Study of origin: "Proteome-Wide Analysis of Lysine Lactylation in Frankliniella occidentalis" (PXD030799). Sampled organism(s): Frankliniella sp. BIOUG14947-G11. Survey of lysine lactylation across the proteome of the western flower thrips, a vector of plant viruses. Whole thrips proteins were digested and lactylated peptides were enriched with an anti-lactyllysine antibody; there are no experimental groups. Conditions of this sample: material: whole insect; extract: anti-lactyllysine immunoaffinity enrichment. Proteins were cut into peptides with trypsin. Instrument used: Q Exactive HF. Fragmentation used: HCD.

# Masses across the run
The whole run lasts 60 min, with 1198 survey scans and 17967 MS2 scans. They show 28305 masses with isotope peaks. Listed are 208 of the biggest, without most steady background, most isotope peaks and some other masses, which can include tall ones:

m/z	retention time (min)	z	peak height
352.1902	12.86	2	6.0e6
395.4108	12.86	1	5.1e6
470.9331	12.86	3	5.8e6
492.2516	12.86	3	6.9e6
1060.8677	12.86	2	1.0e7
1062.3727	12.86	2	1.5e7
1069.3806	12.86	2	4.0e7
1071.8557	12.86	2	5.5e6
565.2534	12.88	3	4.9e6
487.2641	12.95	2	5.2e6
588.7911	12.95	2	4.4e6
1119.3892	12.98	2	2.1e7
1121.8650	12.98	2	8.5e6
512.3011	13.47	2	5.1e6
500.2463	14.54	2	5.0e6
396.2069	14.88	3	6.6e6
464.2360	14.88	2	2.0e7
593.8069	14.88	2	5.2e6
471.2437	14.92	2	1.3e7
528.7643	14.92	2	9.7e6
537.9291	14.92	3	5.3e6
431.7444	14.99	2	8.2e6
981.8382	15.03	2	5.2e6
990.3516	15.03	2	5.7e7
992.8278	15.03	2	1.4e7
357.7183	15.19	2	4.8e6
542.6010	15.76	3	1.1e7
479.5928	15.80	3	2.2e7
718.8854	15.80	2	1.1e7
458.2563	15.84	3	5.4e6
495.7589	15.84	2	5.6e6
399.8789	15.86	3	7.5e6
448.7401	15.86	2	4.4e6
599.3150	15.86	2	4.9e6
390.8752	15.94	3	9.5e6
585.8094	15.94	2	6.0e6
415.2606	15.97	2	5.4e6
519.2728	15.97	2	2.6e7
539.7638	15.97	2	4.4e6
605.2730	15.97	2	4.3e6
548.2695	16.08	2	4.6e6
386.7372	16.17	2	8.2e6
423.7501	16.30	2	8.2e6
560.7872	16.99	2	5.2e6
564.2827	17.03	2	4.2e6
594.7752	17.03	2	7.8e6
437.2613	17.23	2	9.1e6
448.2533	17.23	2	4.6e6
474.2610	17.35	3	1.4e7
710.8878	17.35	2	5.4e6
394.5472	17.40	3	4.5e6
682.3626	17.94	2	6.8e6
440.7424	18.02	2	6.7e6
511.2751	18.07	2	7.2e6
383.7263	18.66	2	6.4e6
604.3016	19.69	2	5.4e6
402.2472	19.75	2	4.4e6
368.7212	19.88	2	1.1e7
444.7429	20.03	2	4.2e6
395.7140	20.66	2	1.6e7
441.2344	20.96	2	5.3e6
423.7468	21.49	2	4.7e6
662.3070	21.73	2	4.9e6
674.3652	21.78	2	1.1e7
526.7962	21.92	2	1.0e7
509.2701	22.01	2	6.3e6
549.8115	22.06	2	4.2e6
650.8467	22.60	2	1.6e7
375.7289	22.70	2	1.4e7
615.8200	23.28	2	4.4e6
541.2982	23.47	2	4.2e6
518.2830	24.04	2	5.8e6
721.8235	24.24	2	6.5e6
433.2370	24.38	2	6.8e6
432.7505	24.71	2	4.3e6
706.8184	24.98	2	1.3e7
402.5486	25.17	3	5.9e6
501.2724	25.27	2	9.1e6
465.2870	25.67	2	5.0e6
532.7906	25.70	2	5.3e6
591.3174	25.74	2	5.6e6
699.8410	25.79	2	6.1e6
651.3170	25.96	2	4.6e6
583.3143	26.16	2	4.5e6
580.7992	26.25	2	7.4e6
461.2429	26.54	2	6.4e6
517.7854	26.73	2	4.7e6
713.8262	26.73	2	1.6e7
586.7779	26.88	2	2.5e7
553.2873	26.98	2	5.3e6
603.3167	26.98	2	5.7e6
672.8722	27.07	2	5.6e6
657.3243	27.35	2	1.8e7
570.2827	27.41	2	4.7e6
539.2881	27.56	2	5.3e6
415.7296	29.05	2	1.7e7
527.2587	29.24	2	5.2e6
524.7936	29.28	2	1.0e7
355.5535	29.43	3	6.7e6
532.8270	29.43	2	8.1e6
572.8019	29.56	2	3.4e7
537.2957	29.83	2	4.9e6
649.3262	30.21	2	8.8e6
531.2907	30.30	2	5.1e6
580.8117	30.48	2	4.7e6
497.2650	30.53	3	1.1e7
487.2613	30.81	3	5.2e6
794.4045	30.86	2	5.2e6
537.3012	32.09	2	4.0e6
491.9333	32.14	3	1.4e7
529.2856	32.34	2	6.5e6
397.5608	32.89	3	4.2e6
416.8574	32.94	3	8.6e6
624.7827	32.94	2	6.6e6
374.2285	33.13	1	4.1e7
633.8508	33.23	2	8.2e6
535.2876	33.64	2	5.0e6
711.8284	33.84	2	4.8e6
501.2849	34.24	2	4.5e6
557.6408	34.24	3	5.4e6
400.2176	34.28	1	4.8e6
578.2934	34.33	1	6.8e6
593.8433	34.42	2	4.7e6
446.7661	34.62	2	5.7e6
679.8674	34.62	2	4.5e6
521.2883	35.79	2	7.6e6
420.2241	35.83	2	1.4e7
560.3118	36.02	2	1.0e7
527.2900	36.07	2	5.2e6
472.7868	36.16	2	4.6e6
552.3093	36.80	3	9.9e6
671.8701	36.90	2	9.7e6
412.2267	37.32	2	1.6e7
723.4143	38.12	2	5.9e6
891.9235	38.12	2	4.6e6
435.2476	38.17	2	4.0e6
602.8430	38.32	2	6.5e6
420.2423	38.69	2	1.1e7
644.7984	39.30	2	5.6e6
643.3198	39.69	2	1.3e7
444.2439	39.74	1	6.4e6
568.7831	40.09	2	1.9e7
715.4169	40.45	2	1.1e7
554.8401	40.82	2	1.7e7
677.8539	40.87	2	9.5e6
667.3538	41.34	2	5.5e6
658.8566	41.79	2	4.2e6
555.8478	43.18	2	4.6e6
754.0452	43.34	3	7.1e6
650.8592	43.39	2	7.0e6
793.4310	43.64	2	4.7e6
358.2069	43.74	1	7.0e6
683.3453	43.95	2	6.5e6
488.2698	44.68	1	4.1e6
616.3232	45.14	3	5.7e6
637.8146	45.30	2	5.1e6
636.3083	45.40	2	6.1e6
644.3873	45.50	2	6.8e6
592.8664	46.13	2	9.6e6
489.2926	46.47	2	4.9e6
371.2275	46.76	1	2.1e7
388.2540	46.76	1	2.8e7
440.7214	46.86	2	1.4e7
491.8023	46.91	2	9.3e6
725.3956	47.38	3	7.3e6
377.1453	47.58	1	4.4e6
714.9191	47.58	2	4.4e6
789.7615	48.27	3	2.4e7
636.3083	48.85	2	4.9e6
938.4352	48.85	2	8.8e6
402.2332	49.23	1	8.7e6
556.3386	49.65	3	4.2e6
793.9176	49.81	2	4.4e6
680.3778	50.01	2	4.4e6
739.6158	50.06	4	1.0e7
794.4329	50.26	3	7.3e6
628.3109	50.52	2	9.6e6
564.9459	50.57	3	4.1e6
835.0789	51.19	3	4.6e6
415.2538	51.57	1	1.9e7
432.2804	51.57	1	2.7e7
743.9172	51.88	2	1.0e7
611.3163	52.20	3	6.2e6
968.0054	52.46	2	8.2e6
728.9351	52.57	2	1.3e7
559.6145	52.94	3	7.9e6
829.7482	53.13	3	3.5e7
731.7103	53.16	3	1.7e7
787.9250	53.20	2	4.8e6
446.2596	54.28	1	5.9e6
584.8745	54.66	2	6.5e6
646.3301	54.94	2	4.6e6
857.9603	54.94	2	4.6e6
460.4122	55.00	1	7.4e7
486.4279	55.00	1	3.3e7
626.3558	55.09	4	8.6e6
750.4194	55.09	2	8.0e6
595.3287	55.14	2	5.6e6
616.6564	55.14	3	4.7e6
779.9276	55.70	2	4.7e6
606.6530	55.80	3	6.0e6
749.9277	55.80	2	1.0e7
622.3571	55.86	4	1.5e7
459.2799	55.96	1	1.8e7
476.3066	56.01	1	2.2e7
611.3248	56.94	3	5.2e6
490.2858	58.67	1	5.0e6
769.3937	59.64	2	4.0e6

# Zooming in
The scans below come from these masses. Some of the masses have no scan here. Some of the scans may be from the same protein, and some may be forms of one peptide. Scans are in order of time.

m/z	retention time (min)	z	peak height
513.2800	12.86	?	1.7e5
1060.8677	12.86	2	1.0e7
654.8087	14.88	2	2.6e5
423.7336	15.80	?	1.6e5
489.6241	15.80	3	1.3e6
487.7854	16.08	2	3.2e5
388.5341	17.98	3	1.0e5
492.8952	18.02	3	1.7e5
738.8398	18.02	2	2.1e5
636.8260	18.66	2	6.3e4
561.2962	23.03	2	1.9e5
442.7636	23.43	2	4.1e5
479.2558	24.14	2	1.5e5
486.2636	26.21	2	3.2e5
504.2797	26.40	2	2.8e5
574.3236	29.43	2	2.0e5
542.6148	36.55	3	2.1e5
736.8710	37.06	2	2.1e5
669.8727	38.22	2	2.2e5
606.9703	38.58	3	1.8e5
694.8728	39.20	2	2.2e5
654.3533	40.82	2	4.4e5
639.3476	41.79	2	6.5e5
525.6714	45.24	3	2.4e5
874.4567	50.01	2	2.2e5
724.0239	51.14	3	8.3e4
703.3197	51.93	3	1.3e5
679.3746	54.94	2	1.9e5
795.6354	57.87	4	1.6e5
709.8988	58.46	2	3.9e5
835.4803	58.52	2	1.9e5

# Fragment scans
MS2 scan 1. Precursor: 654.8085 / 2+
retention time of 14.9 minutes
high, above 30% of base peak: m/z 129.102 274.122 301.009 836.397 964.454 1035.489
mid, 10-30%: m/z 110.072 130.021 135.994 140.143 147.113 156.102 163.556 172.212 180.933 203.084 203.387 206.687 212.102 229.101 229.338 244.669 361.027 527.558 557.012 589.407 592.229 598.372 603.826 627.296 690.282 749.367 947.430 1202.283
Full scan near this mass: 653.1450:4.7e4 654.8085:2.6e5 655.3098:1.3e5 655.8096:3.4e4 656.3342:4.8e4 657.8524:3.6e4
Fragment annotation:
mz,ion
147.113,y1 +K
749.367,y6
836.397,y7 +S
964.454,y8 +Q
1035.489,y9 +A
274.122,b3 +AAM
129.102,y1-18
947.430,y8-17
Proposed peptide: AAMAQSESEGK(+72.02)K - 0.35

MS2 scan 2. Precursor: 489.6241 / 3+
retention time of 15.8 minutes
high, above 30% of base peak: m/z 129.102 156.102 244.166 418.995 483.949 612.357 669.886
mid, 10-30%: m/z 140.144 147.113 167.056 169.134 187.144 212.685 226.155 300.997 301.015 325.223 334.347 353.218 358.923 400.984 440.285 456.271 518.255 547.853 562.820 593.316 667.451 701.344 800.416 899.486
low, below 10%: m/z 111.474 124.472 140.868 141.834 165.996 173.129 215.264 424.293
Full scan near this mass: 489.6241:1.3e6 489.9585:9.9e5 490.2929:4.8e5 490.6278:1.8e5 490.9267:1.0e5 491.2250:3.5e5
Fragment annotation:
mz,ion
147.113,y1 +K
244.166,y2 +P
440.285,y4 +PV
667.451,y6 +VK
547.853,y10^2+
669.886,y12^2+ +DE
701.344,b6
800.416,b7 +V
899.486,b8 +V
562.820,b10^2+ +KP
612.357,b11^2+ +V
129.102,y1-18
226.155,y2-18
325.223,y3-18
483.949,p-17^3+
424.293,internal VVKP
Proposed peptide: KDEGAK(+72.02)VVKPVPK - 0.90

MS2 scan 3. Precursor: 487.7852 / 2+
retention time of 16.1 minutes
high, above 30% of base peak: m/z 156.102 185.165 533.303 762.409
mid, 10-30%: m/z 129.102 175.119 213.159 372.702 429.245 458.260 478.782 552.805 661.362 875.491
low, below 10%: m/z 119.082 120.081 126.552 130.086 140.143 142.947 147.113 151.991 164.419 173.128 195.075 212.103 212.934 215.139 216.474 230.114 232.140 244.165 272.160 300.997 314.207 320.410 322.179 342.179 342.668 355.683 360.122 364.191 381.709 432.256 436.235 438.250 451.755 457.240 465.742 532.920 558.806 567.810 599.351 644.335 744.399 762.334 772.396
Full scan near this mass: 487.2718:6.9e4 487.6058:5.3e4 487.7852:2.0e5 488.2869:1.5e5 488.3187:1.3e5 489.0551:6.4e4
Fragment annotation:
mz,ion
175.119,y1 +R
232.140,y2 +G
432.256,y3 +K(+72.02)
533.303,y4 +T
661.362,y5 +Q
762.409,y6 +T
381.709,y6^2+
875.491,y7 +L
438.250,y7^2+
213.159,b2 +VL
314.207,b3 +T
644.335,y5-17
322.179,y5-18^2+
744.399,y6-18
372.702,y6-18^2+
429.245,y7-18^2+
185.165,a2
478.782,p-18^2+
212.103,internal TQ-18
215.139,internal LT
230.114,internal TQ
Proposed peptide: VLTQTK(+72.02)GR - 0.90

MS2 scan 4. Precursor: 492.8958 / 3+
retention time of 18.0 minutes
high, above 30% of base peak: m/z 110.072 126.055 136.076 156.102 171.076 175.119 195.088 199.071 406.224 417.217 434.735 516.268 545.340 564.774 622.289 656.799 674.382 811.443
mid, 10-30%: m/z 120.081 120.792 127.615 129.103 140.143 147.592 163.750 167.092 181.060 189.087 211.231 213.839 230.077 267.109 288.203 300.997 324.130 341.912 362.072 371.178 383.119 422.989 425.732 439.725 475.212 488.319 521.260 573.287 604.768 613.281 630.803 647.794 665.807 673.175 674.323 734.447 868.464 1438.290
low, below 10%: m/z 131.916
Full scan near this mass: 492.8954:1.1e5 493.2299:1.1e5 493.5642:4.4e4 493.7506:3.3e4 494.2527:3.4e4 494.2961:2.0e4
Fragment annotation:
mz,ion
175.119,y1 +R
288.203,y2 +L
488.319,y3 +K(+72.02)
545.340,y4 +G
674.382,y5 +E
811.443,y6 +H
406.224,y6^2+
868.464,y7 +G
434.735,y7^2+
516.268,y8^2+ +Y
573.287,y9^2+ +N
630.803,y10^2+ +D
674.323,y11^2+ +S
425.732,y7-18^2+
564.774,y9-17^2+
622.289,y10-17^2+
665.807,y11-17^2+
199.071,b2-18
189.087,a2
167.092,internal GH-28
195.088,internal GH
230.077,internal DN
267.109,internal HE
324.130,internal GHE
110.072,imm. H
136.076,imm. Y
Proposed peptide: ESDNYGHEGK(+72.02)LR - 0.90

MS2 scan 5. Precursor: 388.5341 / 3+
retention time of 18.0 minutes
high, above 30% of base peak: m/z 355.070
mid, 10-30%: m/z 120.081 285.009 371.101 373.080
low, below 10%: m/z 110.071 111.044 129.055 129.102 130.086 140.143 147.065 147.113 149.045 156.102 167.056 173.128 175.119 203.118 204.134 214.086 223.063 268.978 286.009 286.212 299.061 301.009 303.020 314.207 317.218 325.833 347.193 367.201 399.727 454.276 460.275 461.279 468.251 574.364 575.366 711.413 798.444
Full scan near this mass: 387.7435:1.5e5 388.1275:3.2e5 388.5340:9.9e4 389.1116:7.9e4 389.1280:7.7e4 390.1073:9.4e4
Fragment annotation:
mz,ion
147.113,y1 +K
204.134,y2 +G
317.218,y3 +I
454.276,y4 +H
711.413,y6 +GK(+72.02)
798.444,y7 +S
399.727,y7^2+
129.102,y1-18
130.086,y1-17
367.201,p-64^3+
110.071,imm. H
120.081,imm. F
Proposed peptide: FM(+15.99)ASGK(+72.02)HIGK - 0.40

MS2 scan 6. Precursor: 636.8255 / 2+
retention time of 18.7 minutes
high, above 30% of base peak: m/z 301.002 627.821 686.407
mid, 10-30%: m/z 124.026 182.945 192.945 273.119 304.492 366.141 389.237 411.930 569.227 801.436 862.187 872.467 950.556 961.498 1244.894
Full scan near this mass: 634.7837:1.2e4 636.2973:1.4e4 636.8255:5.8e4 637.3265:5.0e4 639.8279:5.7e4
Fragment annotation:
mz,ion
389.237,y3 +LEK
686.407,y5 +PK(+72.02)
801.436,y6 +D
872.467,y7 +A
273.119,b3 +QGS
569.227,b6-18
627.821,p-18^2+
Proposed peptide: QGSQADPK(+72.02)LEK - 0.85

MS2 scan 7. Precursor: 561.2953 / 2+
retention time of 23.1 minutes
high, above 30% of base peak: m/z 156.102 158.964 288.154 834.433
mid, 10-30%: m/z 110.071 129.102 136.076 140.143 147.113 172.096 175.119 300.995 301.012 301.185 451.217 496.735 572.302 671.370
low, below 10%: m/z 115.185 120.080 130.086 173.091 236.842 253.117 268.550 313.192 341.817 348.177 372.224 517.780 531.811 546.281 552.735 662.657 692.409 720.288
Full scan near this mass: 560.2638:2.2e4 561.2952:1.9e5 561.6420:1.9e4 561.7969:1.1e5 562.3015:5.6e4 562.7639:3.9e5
Fragment annotation:
mz,ion
147.113,y1 +K
301.185,y3 +GP
372.224,y4 +A
572.302,y6 +AE
671.370,y7 +V
834.433,y8 +Y
517.780,y9^2+ +K(+72.02)
288.154,b2 +SK(+72.02)
451.217,b3 +Y
129.102,y1-18
130.086,y1-17
136.076,imm. Y
Proposed peptide: SK(+72.02)YVAEAGPK - 0.90

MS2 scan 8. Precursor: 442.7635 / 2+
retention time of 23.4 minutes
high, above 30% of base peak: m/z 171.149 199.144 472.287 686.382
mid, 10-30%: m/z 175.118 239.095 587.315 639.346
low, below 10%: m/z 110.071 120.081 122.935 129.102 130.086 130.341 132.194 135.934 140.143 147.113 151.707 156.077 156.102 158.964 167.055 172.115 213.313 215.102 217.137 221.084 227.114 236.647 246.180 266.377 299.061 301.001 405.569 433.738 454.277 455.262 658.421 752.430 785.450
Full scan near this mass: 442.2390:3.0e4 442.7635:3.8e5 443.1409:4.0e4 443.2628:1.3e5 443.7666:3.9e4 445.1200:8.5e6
Fragment annotation:
mz,ion
175.118,y1 +R
472.287,y3 +PK(+72.02)
587.315,y4 +D
686.382,y5 +V
785.450,y6 +V
199.144,b2 +VV
454.277,y3-18
455.262,y3-17
171.149,a2
215.102,internal VD
Proposed peptide: VVVDPK(+72.02)R - 0.85

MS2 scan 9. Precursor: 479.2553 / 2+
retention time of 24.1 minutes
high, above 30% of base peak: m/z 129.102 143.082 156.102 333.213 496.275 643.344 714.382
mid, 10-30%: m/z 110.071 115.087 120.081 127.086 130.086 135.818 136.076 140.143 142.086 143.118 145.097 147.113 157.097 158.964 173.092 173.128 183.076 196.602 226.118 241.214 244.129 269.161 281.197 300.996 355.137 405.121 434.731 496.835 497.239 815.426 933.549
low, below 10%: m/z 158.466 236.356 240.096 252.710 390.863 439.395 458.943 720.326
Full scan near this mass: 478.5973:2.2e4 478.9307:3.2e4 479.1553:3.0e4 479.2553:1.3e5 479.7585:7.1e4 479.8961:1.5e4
Fragment annotation:
mz,ion
147.113,y1 +K
333.213,y2 +K(+58.01)
496.275,y3 +Y
643.344,y4 +F
714.382,y5 +A
815.426,y6 +T
143.082,b2 +AA
244.129,b3 +T
129.102,y1-18
130.086,y1-17
434.731,y7-18^2+
226.118,b3-18
115.087,a2
145.097,internal AT-28
173.092,internal AT
497.239,internal FYK(+58.01)
120.081,imm. F
136.076,imm. Y
Proposed peptide: AATAFYK(+58.01)K - 0.75

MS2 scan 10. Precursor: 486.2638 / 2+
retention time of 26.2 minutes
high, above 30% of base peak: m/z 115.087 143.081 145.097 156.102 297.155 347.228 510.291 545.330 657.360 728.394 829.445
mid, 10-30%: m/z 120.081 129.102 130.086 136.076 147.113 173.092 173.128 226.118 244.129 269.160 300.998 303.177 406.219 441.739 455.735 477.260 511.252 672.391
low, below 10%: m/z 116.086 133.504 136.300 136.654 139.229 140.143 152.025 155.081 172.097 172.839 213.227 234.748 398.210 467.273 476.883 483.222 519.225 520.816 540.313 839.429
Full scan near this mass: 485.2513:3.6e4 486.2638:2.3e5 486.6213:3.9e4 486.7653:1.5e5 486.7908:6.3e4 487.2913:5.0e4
Fragment annotation:
mz,ion
147.113,y1 +K
347.228,y2 +K(+72.02)
510.291,y3 +Y
657.360,y4 +F
728.394,y5 +A
829.445,y6 +T
143.081,b2 +AA
244.129,b3 +T
129.102,y1-18
130.086,y1-17
406.219,y6-18^2+
441.739,y7-18^2+
226.118,b3-18
297.155,b4-18
115.087,a2
477.260,p-18^2+
145.097,internal AT-28
155.081,internal AT-18
173.092,internal AT
483.222,internal TAFY
511.252,internal FYK(+72.02)
120.081,imm. F
136.076,imm. Y
Proposed peptide: AATAFYK(+72.02)K - 0.90

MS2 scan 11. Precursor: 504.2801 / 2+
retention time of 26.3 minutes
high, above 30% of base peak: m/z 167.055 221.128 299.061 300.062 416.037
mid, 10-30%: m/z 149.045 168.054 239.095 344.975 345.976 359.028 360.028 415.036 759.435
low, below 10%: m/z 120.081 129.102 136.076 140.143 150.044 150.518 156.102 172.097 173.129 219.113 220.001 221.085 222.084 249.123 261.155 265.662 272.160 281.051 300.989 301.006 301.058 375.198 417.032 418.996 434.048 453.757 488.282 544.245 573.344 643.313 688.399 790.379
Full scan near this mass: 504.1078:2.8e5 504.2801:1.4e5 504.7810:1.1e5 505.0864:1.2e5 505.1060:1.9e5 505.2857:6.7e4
Fragment annotation:
mz,ion
261.155,y2 +NK
375.198,y3 +N
488.282,y4 +L
688.399,y5 +K(+72.02)
759.435,y6 +A
453.757,y7^2+ +F
249.123,b2 +TF
129.102,y1-18
221.128,a2
120.081,imm. F
Proposed peptide: TFAK(+72.02)LNNK - 0.75

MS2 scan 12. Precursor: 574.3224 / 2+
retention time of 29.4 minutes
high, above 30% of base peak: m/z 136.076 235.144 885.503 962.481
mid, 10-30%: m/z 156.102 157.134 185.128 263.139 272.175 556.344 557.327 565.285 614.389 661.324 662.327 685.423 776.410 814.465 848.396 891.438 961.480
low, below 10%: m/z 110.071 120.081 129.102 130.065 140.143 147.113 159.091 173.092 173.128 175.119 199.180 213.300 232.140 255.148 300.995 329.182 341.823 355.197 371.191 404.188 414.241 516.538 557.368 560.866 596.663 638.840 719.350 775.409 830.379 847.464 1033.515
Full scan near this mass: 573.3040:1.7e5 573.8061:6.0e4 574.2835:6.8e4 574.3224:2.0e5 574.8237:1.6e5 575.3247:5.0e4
Fragment annotation:
mz,ion
147.113,y1 +K
557.368,y4 +PK(+72.02)L
614.389,y5 +G
685.423,y6 +A
814.465,y7 +E
885.503,y8 +A
263.139,b2 +YV
129.102,y1-18
235.144,a2
355.197,internal GPK(+72.02)
371.191,internal VAEA
136.076,imm. Y
Proposed peptide: YVAEAGPK(+72.02)LK - 0.90

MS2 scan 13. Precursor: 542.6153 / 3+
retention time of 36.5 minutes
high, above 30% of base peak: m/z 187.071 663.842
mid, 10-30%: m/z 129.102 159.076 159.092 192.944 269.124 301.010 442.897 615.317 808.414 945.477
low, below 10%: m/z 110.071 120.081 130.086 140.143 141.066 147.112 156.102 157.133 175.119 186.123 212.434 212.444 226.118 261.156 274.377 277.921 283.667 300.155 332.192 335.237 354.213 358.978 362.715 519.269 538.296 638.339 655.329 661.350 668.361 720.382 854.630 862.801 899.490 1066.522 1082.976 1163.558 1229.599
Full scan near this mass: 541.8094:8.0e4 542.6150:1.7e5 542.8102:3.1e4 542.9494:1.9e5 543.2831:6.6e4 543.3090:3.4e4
Fragment annotation:
mz,ion
147.112,y1 +K
261.156,y2 +N
332.192,y3 +A
661.350,y5 +K(+72.02)E
808.414,y6 +F
945.477,y7 +H
615.317,y10^2+ +GNL
663.842,y11^2+ +P
442.897,y11^3+
720.382,y12^2+ +I
187.071,b2 +GE
300.155,b3 +I
129.102,y1-18
130.086,y1-17
655.329,y11-17^2+
159.076,a2
269.124,internal PGN
519.269,internal PGNLH
110.071,imm. H
120.081,imm. F
Proposed peptide: GEIPGNLHFK(+72.02)EANK - 0.90

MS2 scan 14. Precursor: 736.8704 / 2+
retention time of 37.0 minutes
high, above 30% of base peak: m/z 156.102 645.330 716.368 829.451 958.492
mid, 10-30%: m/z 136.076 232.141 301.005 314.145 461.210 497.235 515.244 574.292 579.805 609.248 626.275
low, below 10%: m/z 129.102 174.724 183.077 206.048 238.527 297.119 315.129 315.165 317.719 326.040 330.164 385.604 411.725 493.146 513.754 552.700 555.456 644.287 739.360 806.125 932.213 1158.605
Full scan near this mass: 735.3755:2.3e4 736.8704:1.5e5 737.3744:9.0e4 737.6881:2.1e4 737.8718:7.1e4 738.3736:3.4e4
Fragment annotation:
mz,ion
232.141,y2 +GR
461.210,y4 +ND
574.292,y5 +L
645.330,y6 +A
716.368,y7 +A
829.451,y8 +I
958.492,y9 +E
1158.605,y10 +K(+72.02)
579.805,y10^2+
315.129,b3 +EAN
515.244,b4 +K(+72.02)
644.287,b5 +E
183.077,b2-18
297.119,b3-18
497.235,b4-18
626.275,b5-18
739.360,b6-18
315.165,internal NK(+72.02)
330.164,internal K(+72.02)E
Proposed peptide: EANK(+72.02)EIAALNDGR - 0.90

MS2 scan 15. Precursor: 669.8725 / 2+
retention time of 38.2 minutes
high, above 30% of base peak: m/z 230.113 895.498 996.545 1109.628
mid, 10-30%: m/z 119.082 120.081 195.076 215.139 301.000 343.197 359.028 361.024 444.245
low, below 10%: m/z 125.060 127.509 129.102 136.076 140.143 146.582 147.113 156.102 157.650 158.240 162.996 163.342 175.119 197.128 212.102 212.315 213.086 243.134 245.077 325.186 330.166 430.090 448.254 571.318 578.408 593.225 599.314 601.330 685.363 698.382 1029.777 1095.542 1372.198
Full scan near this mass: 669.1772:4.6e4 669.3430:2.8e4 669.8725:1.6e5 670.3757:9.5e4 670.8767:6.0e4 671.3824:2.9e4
Fragment annotation:
mz,ion
175.119,y1 +R
571.318,y5
685.363,y6 +N
895.498,y8 +PI
448.254,y8^2+
996.545,y9 +T
1109.628,y10 +I
230.113,b2 +TQ
343.197,b3 +I
444.245,b4 +T
212.102,b2-18
213.086,b2-17
325.186,b3-18
197.128,internal IT-18
215.139,internal IT
Proposed peptide: TQITPINPEVAR - 0.99

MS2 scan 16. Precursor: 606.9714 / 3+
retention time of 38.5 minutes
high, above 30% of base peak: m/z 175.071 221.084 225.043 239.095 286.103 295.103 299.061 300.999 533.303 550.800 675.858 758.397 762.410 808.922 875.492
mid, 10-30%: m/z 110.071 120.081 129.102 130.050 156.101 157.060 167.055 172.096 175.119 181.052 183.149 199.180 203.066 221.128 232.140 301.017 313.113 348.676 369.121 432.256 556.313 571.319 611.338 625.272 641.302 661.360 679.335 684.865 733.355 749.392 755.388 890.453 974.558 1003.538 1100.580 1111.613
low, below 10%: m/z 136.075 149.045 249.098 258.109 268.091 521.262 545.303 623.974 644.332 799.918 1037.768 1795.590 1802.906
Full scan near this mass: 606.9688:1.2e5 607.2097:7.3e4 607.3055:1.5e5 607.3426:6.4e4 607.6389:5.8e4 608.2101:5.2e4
Against scan 3, this peptide measures about 844.34 Da heavier. Recurring here: that scan's y1, y2, y3, y4, y5, y6 and y7.
Fragment annotation:
mz,ion
175.119,y1 +R
232.140,y2 +G
432.256,y3 +K(+72.02)
533.303,y4 +T
661.360,y5 +Q
762.410,y6 +T
875.492,y7 +L
974.558,y8 +V
1111.613,y9 +H
556.313,y9^2+
684.865,y11^2+ +EQ
758.397,y12^2+ +F
808.922,y13^2+ +T
203.066,b2 +DS
644.332,y5-17
611.338,y10-18^2+
675.858,y11-18^2+
749.392,y12-18^2+
799.918,y13-18^2+
286.103,b3-18
175.071,a2
258.109,internal EQ
110.071,imm. H
120.081,imm. F
Proposed peptide: DSTFEQHVLTQTK(+72.02)GR - 0.90

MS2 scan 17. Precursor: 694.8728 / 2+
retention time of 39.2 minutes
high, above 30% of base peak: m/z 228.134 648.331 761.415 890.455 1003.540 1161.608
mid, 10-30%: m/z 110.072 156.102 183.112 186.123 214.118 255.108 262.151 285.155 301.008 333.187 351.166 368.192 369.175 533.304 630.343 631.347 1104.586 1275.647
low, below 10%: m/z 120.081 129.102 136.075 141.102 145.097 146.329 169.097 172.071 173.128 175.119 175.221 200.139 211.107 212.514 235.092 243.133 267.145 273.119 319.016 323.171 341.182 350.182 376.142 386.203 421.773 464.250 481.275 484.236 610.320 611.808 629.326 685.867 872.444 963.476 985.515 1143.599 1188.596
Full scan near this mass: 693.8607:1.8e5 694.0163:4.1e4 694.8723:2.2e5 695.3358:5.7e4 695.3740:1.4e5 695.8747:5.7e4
Fragment annotation:
mz,ion
175.119,y1 +R
262.151,y2 +S
333.187,y3 +A
533.304,y4 +K(+72.02)
648.331,y5 +D
761.415,y6 +L
890.455,y7 +E
1003.540,y8 +I
1104.586,y9 +T
1161.608,y10 +G
1275.647,y11 +N
228.134,b2 +IN
285.155,b3 +G
386.203,b4 +T
872.444,y7-18
1143.599,y10-18
629.326,y11-18^2+
211.107,b2-17
267.145,b3-18
368.192,b4-18
369.175,b4-17
481.275,b5-18
610.320,b6-18
200.139,a2
685.867,p-18^2+
172.071,internal NG
243.133,internal IE
255.108,internal NGT-18
273.119,internal NGT
Proposed peptide: INGTIELDK(+72.02)ASR - 0.90

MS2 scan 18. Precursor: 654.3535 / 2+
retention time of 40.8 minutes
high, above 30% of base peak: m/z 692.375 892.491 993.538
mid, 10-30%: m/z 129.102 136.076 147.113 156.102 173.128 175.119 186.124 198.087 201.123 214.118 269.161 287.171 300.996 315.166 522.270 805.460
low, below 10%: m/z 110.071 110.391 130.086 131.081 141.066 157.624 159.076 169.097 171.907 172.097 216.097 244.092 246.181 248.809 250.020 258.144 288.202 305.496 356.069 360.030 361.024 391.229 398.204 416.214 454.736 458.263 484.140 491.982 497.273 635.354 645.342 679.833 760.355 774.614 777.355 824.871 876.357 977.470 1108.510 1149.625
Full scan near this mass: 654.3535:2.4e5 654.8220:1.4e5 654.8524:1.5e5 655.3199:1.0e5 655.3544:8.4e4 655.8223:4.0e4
Fragment annotation:
mz,ion
175.119,y1 +R
522.270,y3 +M(+15.99)K(+72.02)
635.354,y4 +L
692.375,y5 +G
805.460,y6 +I
892.491,y7 +S
993.538,y8 +T
497.273,y8^2+
1149.625,y10 +GV
159.076,b2 +GT
216.097,b3 +G
315.166,b4 +V
416.214,b5 +T
141.066,b2-18
198.087,b3-18
398.204,b5-18
131.081,a2
287.171,a4
645.342,p-18^2+
173.128,internal VT-28
201.123,internal VT
258.144,internal TGV
Proposed peptide: GTGVTSIGLM(+15.99)K(+72.02)R - 0.90

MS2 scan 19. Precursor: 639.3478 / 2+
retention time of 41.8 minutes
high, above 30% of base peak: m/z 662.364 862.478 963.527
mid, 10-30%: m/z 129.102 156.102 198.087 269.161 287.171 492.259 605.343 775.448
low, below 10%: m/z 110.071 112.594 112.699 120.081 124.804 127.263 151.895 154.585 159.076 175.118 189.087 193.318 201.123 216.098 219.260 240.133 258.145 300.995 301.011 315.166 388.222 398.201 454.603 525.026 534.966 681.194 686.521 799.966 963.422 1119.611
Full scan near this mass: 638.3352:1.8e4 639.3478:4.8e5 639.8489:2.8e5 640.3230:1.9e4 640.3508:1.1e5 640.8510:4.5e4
Relative to scan 18, this peptide measures about 30.01 Da lighter. Recurring here: that scan's b2, b3, b4 and y1. Shifted by that mass: scan 18's y3 to 492.259, y4 to 605.343, y5 to 662.364, y6 to 775.448, y7 to 862.478.
Fragment annotation:
mz,ion
175.118,y1 +R
492.259,y3 +MK(+58.01)
605.343,y4 +L
662.364,y5 +G
775.448,y6 +I
862.478,y7 +S
963.527,y8 +T
1119.611,y10 +GV
159.076,b2 +GT
216.098,b3 +G
315.166,b4 +V
198.087,b3-18
398.201,b5-18
287.171,a4
189.087,internal TS
201.123,internal VT
240.133,internal TGV-18
258.145,internal TGV
Proposed peptide: GTGVTSIGLMK(+58.01)R - 0.75

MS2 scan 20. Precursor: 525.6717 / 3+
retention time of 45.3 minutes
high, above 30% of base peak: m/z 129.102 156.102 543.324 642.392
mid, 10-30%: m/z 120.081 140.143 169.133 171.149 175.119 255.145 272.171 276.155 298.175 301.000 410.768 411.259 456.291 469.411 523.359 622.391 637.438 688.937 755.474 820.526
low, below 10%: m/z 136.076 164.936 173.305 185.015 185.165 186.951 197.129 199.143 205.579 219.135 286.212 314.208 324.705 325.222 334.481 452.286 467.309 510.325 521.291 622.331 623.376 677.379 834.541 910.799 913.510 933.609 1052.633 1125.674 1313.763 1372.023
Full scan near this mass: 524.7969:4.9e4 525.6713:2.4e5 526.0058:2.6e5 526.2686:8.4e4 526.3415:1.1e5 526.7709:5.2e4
Fragment annotation:
mz,ion
175.119,y1 +R
272.171,y2 +P
456.291,y4 +AI
543.324,y5 +S
642.392,y6 +V
755.474,y7 +L
688.937,y12^2+
199.143,b2 +VV
523.359,b5 +KPV
820.526,b7 +PK(+72.02)
410.768,b7^2+
933.609,b8 +L
467.309,b8^2+
255.145,y2-17
171.149,a2
169.133,internal PV-28
197.129,internal PV
286.212,internal K(+72.02)L-28
298.175,internal PK(+72.02)
314.208,internal K(+72.02)L
325.222,internal VKP
411.259,internal PK(+72.02)L
510.325,internal VPK(+72.02)L
Proposed peptide: VVKPVPK(+72.02)LVSAIPR - 0.90

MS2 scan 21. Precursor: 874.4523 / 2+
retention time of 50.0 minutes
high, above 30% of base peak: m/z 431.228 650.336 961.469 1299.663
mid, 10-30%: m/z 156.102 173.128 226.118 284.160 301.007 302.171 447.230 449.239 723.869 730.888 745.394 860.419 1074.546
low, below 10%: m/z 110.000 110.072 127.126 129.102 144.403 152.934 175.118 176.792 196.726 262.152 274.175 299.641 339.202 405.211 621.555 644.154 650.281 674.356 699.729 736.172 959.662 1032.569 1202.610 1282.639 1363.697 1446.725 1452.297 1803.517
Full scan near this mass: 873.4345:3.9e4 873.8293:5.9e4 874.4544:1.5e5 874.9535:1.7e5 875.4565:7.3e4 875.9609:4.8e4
Fragment annotation:
mz,ion
175.118,y1 +R
262.152,y2 +S
447.230,y4 +AN
745.394,y7 +ANI
860.419,y8 +D
961.469,y9 +T
1202.610,y11 +QL
1299.663,y12 +P
650.336,y12^2+
1446.725,y13 +F
723.869,y13^2+
302.171,b2 +K(+72.02)T
449.239,b3 +F
674.356,b5 +PQ
1074.546,b9
1282.639,y12-17
284.160,b2-18
431.228,b3-18
173.128,a1
274.175,a2
226.118,internal PQ
339.202,internal PQL
Proposed peptide: K(+72.02)TFPQLTDANIANSR - 0.90

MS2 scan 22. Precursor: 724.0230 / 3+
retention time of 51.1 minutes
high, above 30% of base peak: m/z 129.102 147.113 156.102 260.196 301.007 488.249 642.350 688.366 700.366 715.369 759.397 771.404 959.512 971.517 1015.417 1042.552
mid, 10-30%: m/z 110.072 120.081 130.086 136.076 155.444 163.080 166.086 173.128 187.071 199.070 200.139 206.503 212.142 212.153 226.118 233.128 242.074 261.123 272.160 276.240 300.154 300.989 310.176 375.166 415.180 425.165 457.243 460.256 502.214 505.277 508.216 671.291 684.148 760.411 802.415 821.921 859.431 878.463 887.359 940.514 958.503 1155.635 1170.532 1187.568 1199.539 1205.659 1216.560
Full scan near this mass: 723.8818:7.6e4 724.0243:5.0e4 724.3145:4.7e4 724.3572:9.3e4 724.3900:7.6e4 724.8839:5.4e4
Fragment annotation:
mz,ion
147.113,y1 +K
310.176,y2 +Y
457.243,y3 +F
700.366,y6 +ATA
771.404,y7 +A
971.517,y8 +K(+72.02)
1042.552,y9 +A
1155.635,y10 +L
642.350,y11^2+ +Q
671.291,b6
887.359,b8 +SE
1015.417,b9 +Q
508.216,b9^2+
1199.539,b11 +LA
129.102,y1-18
130.086,y1-17
110.072,imm. H
120.081,imm. F
136.076,imm. Y
Proposed peptide: NASHFNSEQLAK(+72.02)AATAFYK - 0.90

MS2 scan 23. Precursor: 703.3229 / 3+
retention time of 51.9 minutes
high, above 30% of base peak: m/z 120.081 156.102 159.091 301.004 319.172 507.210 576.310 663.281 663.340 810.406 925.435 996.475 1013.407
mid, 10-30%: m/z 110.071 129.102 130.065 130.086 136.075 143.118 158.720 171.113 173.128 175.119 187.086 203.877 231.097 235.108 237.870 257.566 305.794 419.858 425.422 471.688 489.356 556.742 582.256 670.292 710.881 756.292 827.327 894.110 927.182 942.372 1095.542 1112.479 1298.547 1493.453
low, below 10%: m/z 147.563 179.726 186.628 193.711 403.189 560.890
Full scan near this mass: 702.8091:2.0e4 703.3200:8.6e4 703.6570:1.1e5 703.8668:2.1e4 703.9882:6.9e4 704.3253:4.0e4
Fragment annotation:
mz,ion
175.119,y1 +R
319.172,y3 +GS
576.310,y5 +GK(+72.02)
663.340,y6 +S
810.406,y7 +F
925.435,y8 +D
996.475,y9 +A
1095.542,y10 +V
756.292,b6
942.372,b7 +W
471.688,b7^2+
1013.407,b8 +A
507.210,b8^2+
1112.479,b9 +V
556.742,b9^2+
1298.547,b11 +AD
143.118,internal AV-28
171.113,internal AV
231.097,internal TE
235.108,internal FS
110.071,imm. H
120.081,imm. F
159.091,imm. W
Proposed peptide: WDHSTEWAVADFSGK(+72.02)GSR - 0.90

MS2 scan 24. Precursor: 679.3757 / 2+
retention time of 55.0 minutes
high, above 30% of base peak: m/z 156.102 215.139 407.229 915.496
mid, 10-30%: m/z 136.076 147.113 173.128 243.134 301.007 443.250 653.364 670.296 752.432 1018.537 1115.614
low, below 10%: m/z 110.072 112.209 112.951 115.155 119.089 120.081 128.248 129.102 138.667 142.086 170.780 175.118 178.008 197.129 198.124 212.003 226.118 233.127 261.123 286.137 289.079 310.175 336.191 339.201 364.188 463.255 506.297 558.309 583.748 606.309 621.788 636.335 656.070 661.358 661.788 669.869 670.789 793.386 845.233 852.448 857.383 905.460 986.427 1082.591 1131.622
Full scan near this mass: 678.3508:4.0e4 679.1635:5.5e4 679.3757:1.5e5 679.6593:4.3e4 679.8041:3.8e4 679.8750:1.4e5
Fragment annotation:
mz,ion
147.113,y1 +K
310.175,y2 +Y
407.229,y3 +P
506.297,y4 +V
653.364,y5 +F
752.432,y6 +V
915.496,y7 +Y
1115.614,y8 +K(+72.02)
558.309,y8^2+
243.134,b2 +LE
443.250,b3 +K(+72.02)
606.309,b4 +Y
852.448,b6 +VF
129.102,y1-18
636.335,y5-17
215.139,a2
197.129,internal VP
233.127,internal PY-28
261.123,internal PY
336.191,internal K(+72.02)Y-28
364.188,internal K(+72.02)Y
463.255,internal K(+72.02)YV
120.081,imm. F
136.076,imm. Y
Proposed peptide: LEK(+72.02)YVFVPYK - 0.90

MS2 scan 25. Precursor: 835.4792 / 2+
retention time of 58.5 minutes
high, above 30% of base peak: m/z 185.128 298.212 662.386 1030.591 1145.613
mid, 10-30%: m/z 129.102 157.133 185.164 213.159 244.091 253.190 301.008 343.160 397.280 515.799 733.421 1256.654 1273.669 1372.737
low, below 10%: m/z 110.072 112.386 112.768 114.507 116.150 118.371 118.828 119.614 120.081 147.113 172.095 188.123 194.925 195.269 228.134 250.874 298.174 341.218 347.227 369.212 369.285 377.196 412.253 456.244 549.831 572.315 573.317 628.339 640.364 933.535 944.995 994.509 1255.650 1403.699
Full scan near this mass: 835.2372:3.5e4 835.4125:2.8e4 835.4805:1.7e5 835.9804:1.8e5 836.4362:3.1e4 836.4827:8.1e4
Fragment annotation:
mz,ion
147.113,y1 +K
347.227,y3 +SL
662.386,y6 +PAF
733.421,y7 +A
933.535,y8 +K(+72.02)
1030.591,y9 +P
515.799,y9^2+
1145.613,y10 +D
573.317,y10^2+
1273.669,y11 +Q
1372.737,y12 +V
185.128,b2 +AI
298.212,b3 +L
397.280,b4 +V
640.364,b6 +QD
129.102,y1-18
1256.654,y11-17
628.339,y11-18^2+
157.133,a2
369.285,a4
185.164,internal LV-28
213.159,internal LV
228.134,internal VQ
244.091,internal QD
298.174,internal PK(+72.02)
341.218,internal LVQ
343.160,internal VQD
369.212,internal PK(+72.02)A
456.244,internal LVQD
120.081,imm. F
Proposed peptide: AILVQDPK(+72.02)APAFSLK - 0.90

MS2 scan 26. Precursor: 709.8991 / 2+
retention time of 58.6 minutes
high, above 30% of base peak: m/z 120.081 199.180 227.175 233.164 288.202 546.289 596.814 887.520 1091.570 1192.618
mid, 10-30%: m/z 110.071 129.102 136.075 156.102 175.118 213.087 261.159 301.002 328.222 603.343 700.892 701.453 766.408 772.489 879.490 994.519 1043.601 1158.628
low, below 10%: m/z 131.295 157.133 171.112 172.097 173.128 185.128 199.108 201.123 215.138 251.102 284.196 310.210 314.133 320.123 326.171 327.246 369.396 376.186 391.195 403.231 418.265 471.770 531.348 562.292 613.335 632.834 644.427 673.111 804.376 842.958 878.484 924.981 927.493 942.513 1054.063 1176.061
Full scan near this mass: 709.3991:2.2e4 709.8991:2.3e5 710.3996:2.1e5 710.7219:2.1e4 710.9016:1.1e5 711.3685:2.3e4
Fragment annotation:
mz,ion
175.118,y1 +R
288.202,y2 +L
403.231,y3 +D
603.343,y4 +K(+72.02)
766.408,y5 +Y
879.490,y6 +I
994.519,y7 +D
1091.570,y8 +P
546.289,y8^2+
1192.618,y9 +T
596.814,y9^2+
227.175,b2 +LI
328.222,b3 +T
310.210,b3-18
199.180,a2
700.892,p-18^2+
171.112,internal TP-28
199.108,internal TP
213.087,internal PD
215.138,internal IT
314.133,internal TPD
326.171,internal PDI
804.376,internal PDIYK(+72.02)D
136.075,imm. Y
Proposed peptide: LITPDIYK(+72.02)DLR - 0.90

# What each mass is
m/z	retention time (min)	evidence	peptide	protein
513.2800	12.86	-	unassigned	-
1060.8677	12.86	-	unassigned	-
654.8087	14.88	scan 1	AAMAQSESEGK(+72.02)K (only a guess)	Fatty acid synthase (A0A9C6X906), if the peptide is right
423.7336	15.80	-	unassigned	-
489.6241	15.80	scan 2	KDEGAK(+72.02)VVKPVPK	Fatty acid synthase (A0A9C6X906)
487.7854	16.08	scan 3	VLTQTK(+72.02)GR	Fatty acid synthase (A0A9C6X906)
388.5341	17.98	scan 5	FM(+15.99)ASGK(+72.02)HIGK (only a guess)	Fatty acid synthase (A0A9C6X906), if the peptide is right
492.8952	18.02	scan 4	ESDNYGHEGK(+72.02)LR	Fatty acid synthase (A0A9C6X906)
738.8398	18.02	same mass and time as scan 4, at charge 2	ESDNYGHEGK(+72.02)LR	Fatty acid synthase (A0A9C6X906)
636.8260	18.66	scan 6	QGSQADPK(+72.02)LEK	Fatty acid synthase (A0A9C6X906)
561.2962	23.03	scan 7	SK(+72.02)YVAEAGPK	Fatty acid synthase (A0A9C6X906)
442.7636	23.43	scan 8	VVVDPK(+72.02)R	Fatty acid synthase (A0A9C6X906)
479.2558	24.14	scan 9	AATAFYK(+58.01)K (uncertain)	Fatty acid synthase (A0A9C6X906), if the peptide is right
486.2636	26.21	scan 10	AATAFYK(+72.02)K	Fatty acid synthase (A0A9C6X906)
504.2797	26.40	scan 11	TFAK(+72.02)LNNK (uncertain)	Fatty acid synthase (A0A9C6X906), if the peptide is right
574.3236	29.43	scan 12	YVAEAGPK(+72.02)LK	Fatty acid synthase (A0A9C6X906)
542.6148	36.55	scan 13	GEIPGNLHFK(+72.02)EANK	Fatty acid synthase (A0A9C6X906)
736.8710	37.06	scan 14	EANK(+72.02)EIAALNDGR	Fatty acid synthase (A0A9C6X906)
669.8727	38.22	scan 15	TQITPINPEVAR	Fatty acid synthase (A0A9C6X906)
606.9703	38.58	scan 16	DSTFEQHVLTQTK(+72.02)GR	Fatty acid synthase (A0A9C6X906)
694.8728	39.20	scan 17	INGTIELDK(+72.02)ASR	Fatty acid synthase (A0A9C6X906)
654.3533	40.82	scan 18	GTGVTSIGLM(+15.99)K(+72.02)R	Fatty acid synthase (A0A9C6X906)
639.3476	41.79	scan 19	GTGVTSIGLMK(+58.01)R (uncertain)	Fatty acid synthase (A0A9C6X906), if the peptide is right
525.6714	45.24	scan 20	VVKPVPK(+72.02)LVSAIPR	Fatty acid synthase (A0A9C6X906)
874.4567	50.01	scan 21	K(+72.02)TFPQLTDANIANSR	Fatty acid synthase (A0A9C6X906)
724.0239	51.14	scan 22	NASHFNSEQLAK(+72.02)AATAFYK	Fatty acid synthase (A0A9C6X906)
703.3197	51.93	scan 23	WDHSTEWAVADFSGK(+72.02)GSR	Fatty acid synthase (A0A9C6X906)
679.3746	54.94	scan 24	LEK(+72.02)YVFVPYK	Fatty acid synthase (A0A9C6X906)
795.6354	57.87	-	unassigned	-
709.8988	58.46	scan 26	LITPDIYK(+72.02)DLR	Fatty acid synthase (A0A9C6X906)
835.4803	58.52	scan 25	AILVQDPK(+72.02)APAFSLK	Fatty acid synthase (A0A9C6X906)

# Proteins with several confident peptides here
- Scans 2, 3, 4, 6, 7, 8, 10, 12, 13, 14, 15, 16, 17, 18, 20, 21, 22, 23, 24, 25 and 26: 21 peptides of Fatty acid synthase (LOC127751615, A0A9C6X906, Frankliniella occidentalis). These scans cover residues 367-389, 428-439, 701-712, 793-804, 853-870, 999-1009, 1024-1035, 1069-1075, 1120-1137, 1374-1388, 1613-1642, 1761-1780, 1898-1909 and 2301-2320 of its 2389 residues. Scans 1, 5, 9, 11 and 19 may belong here too.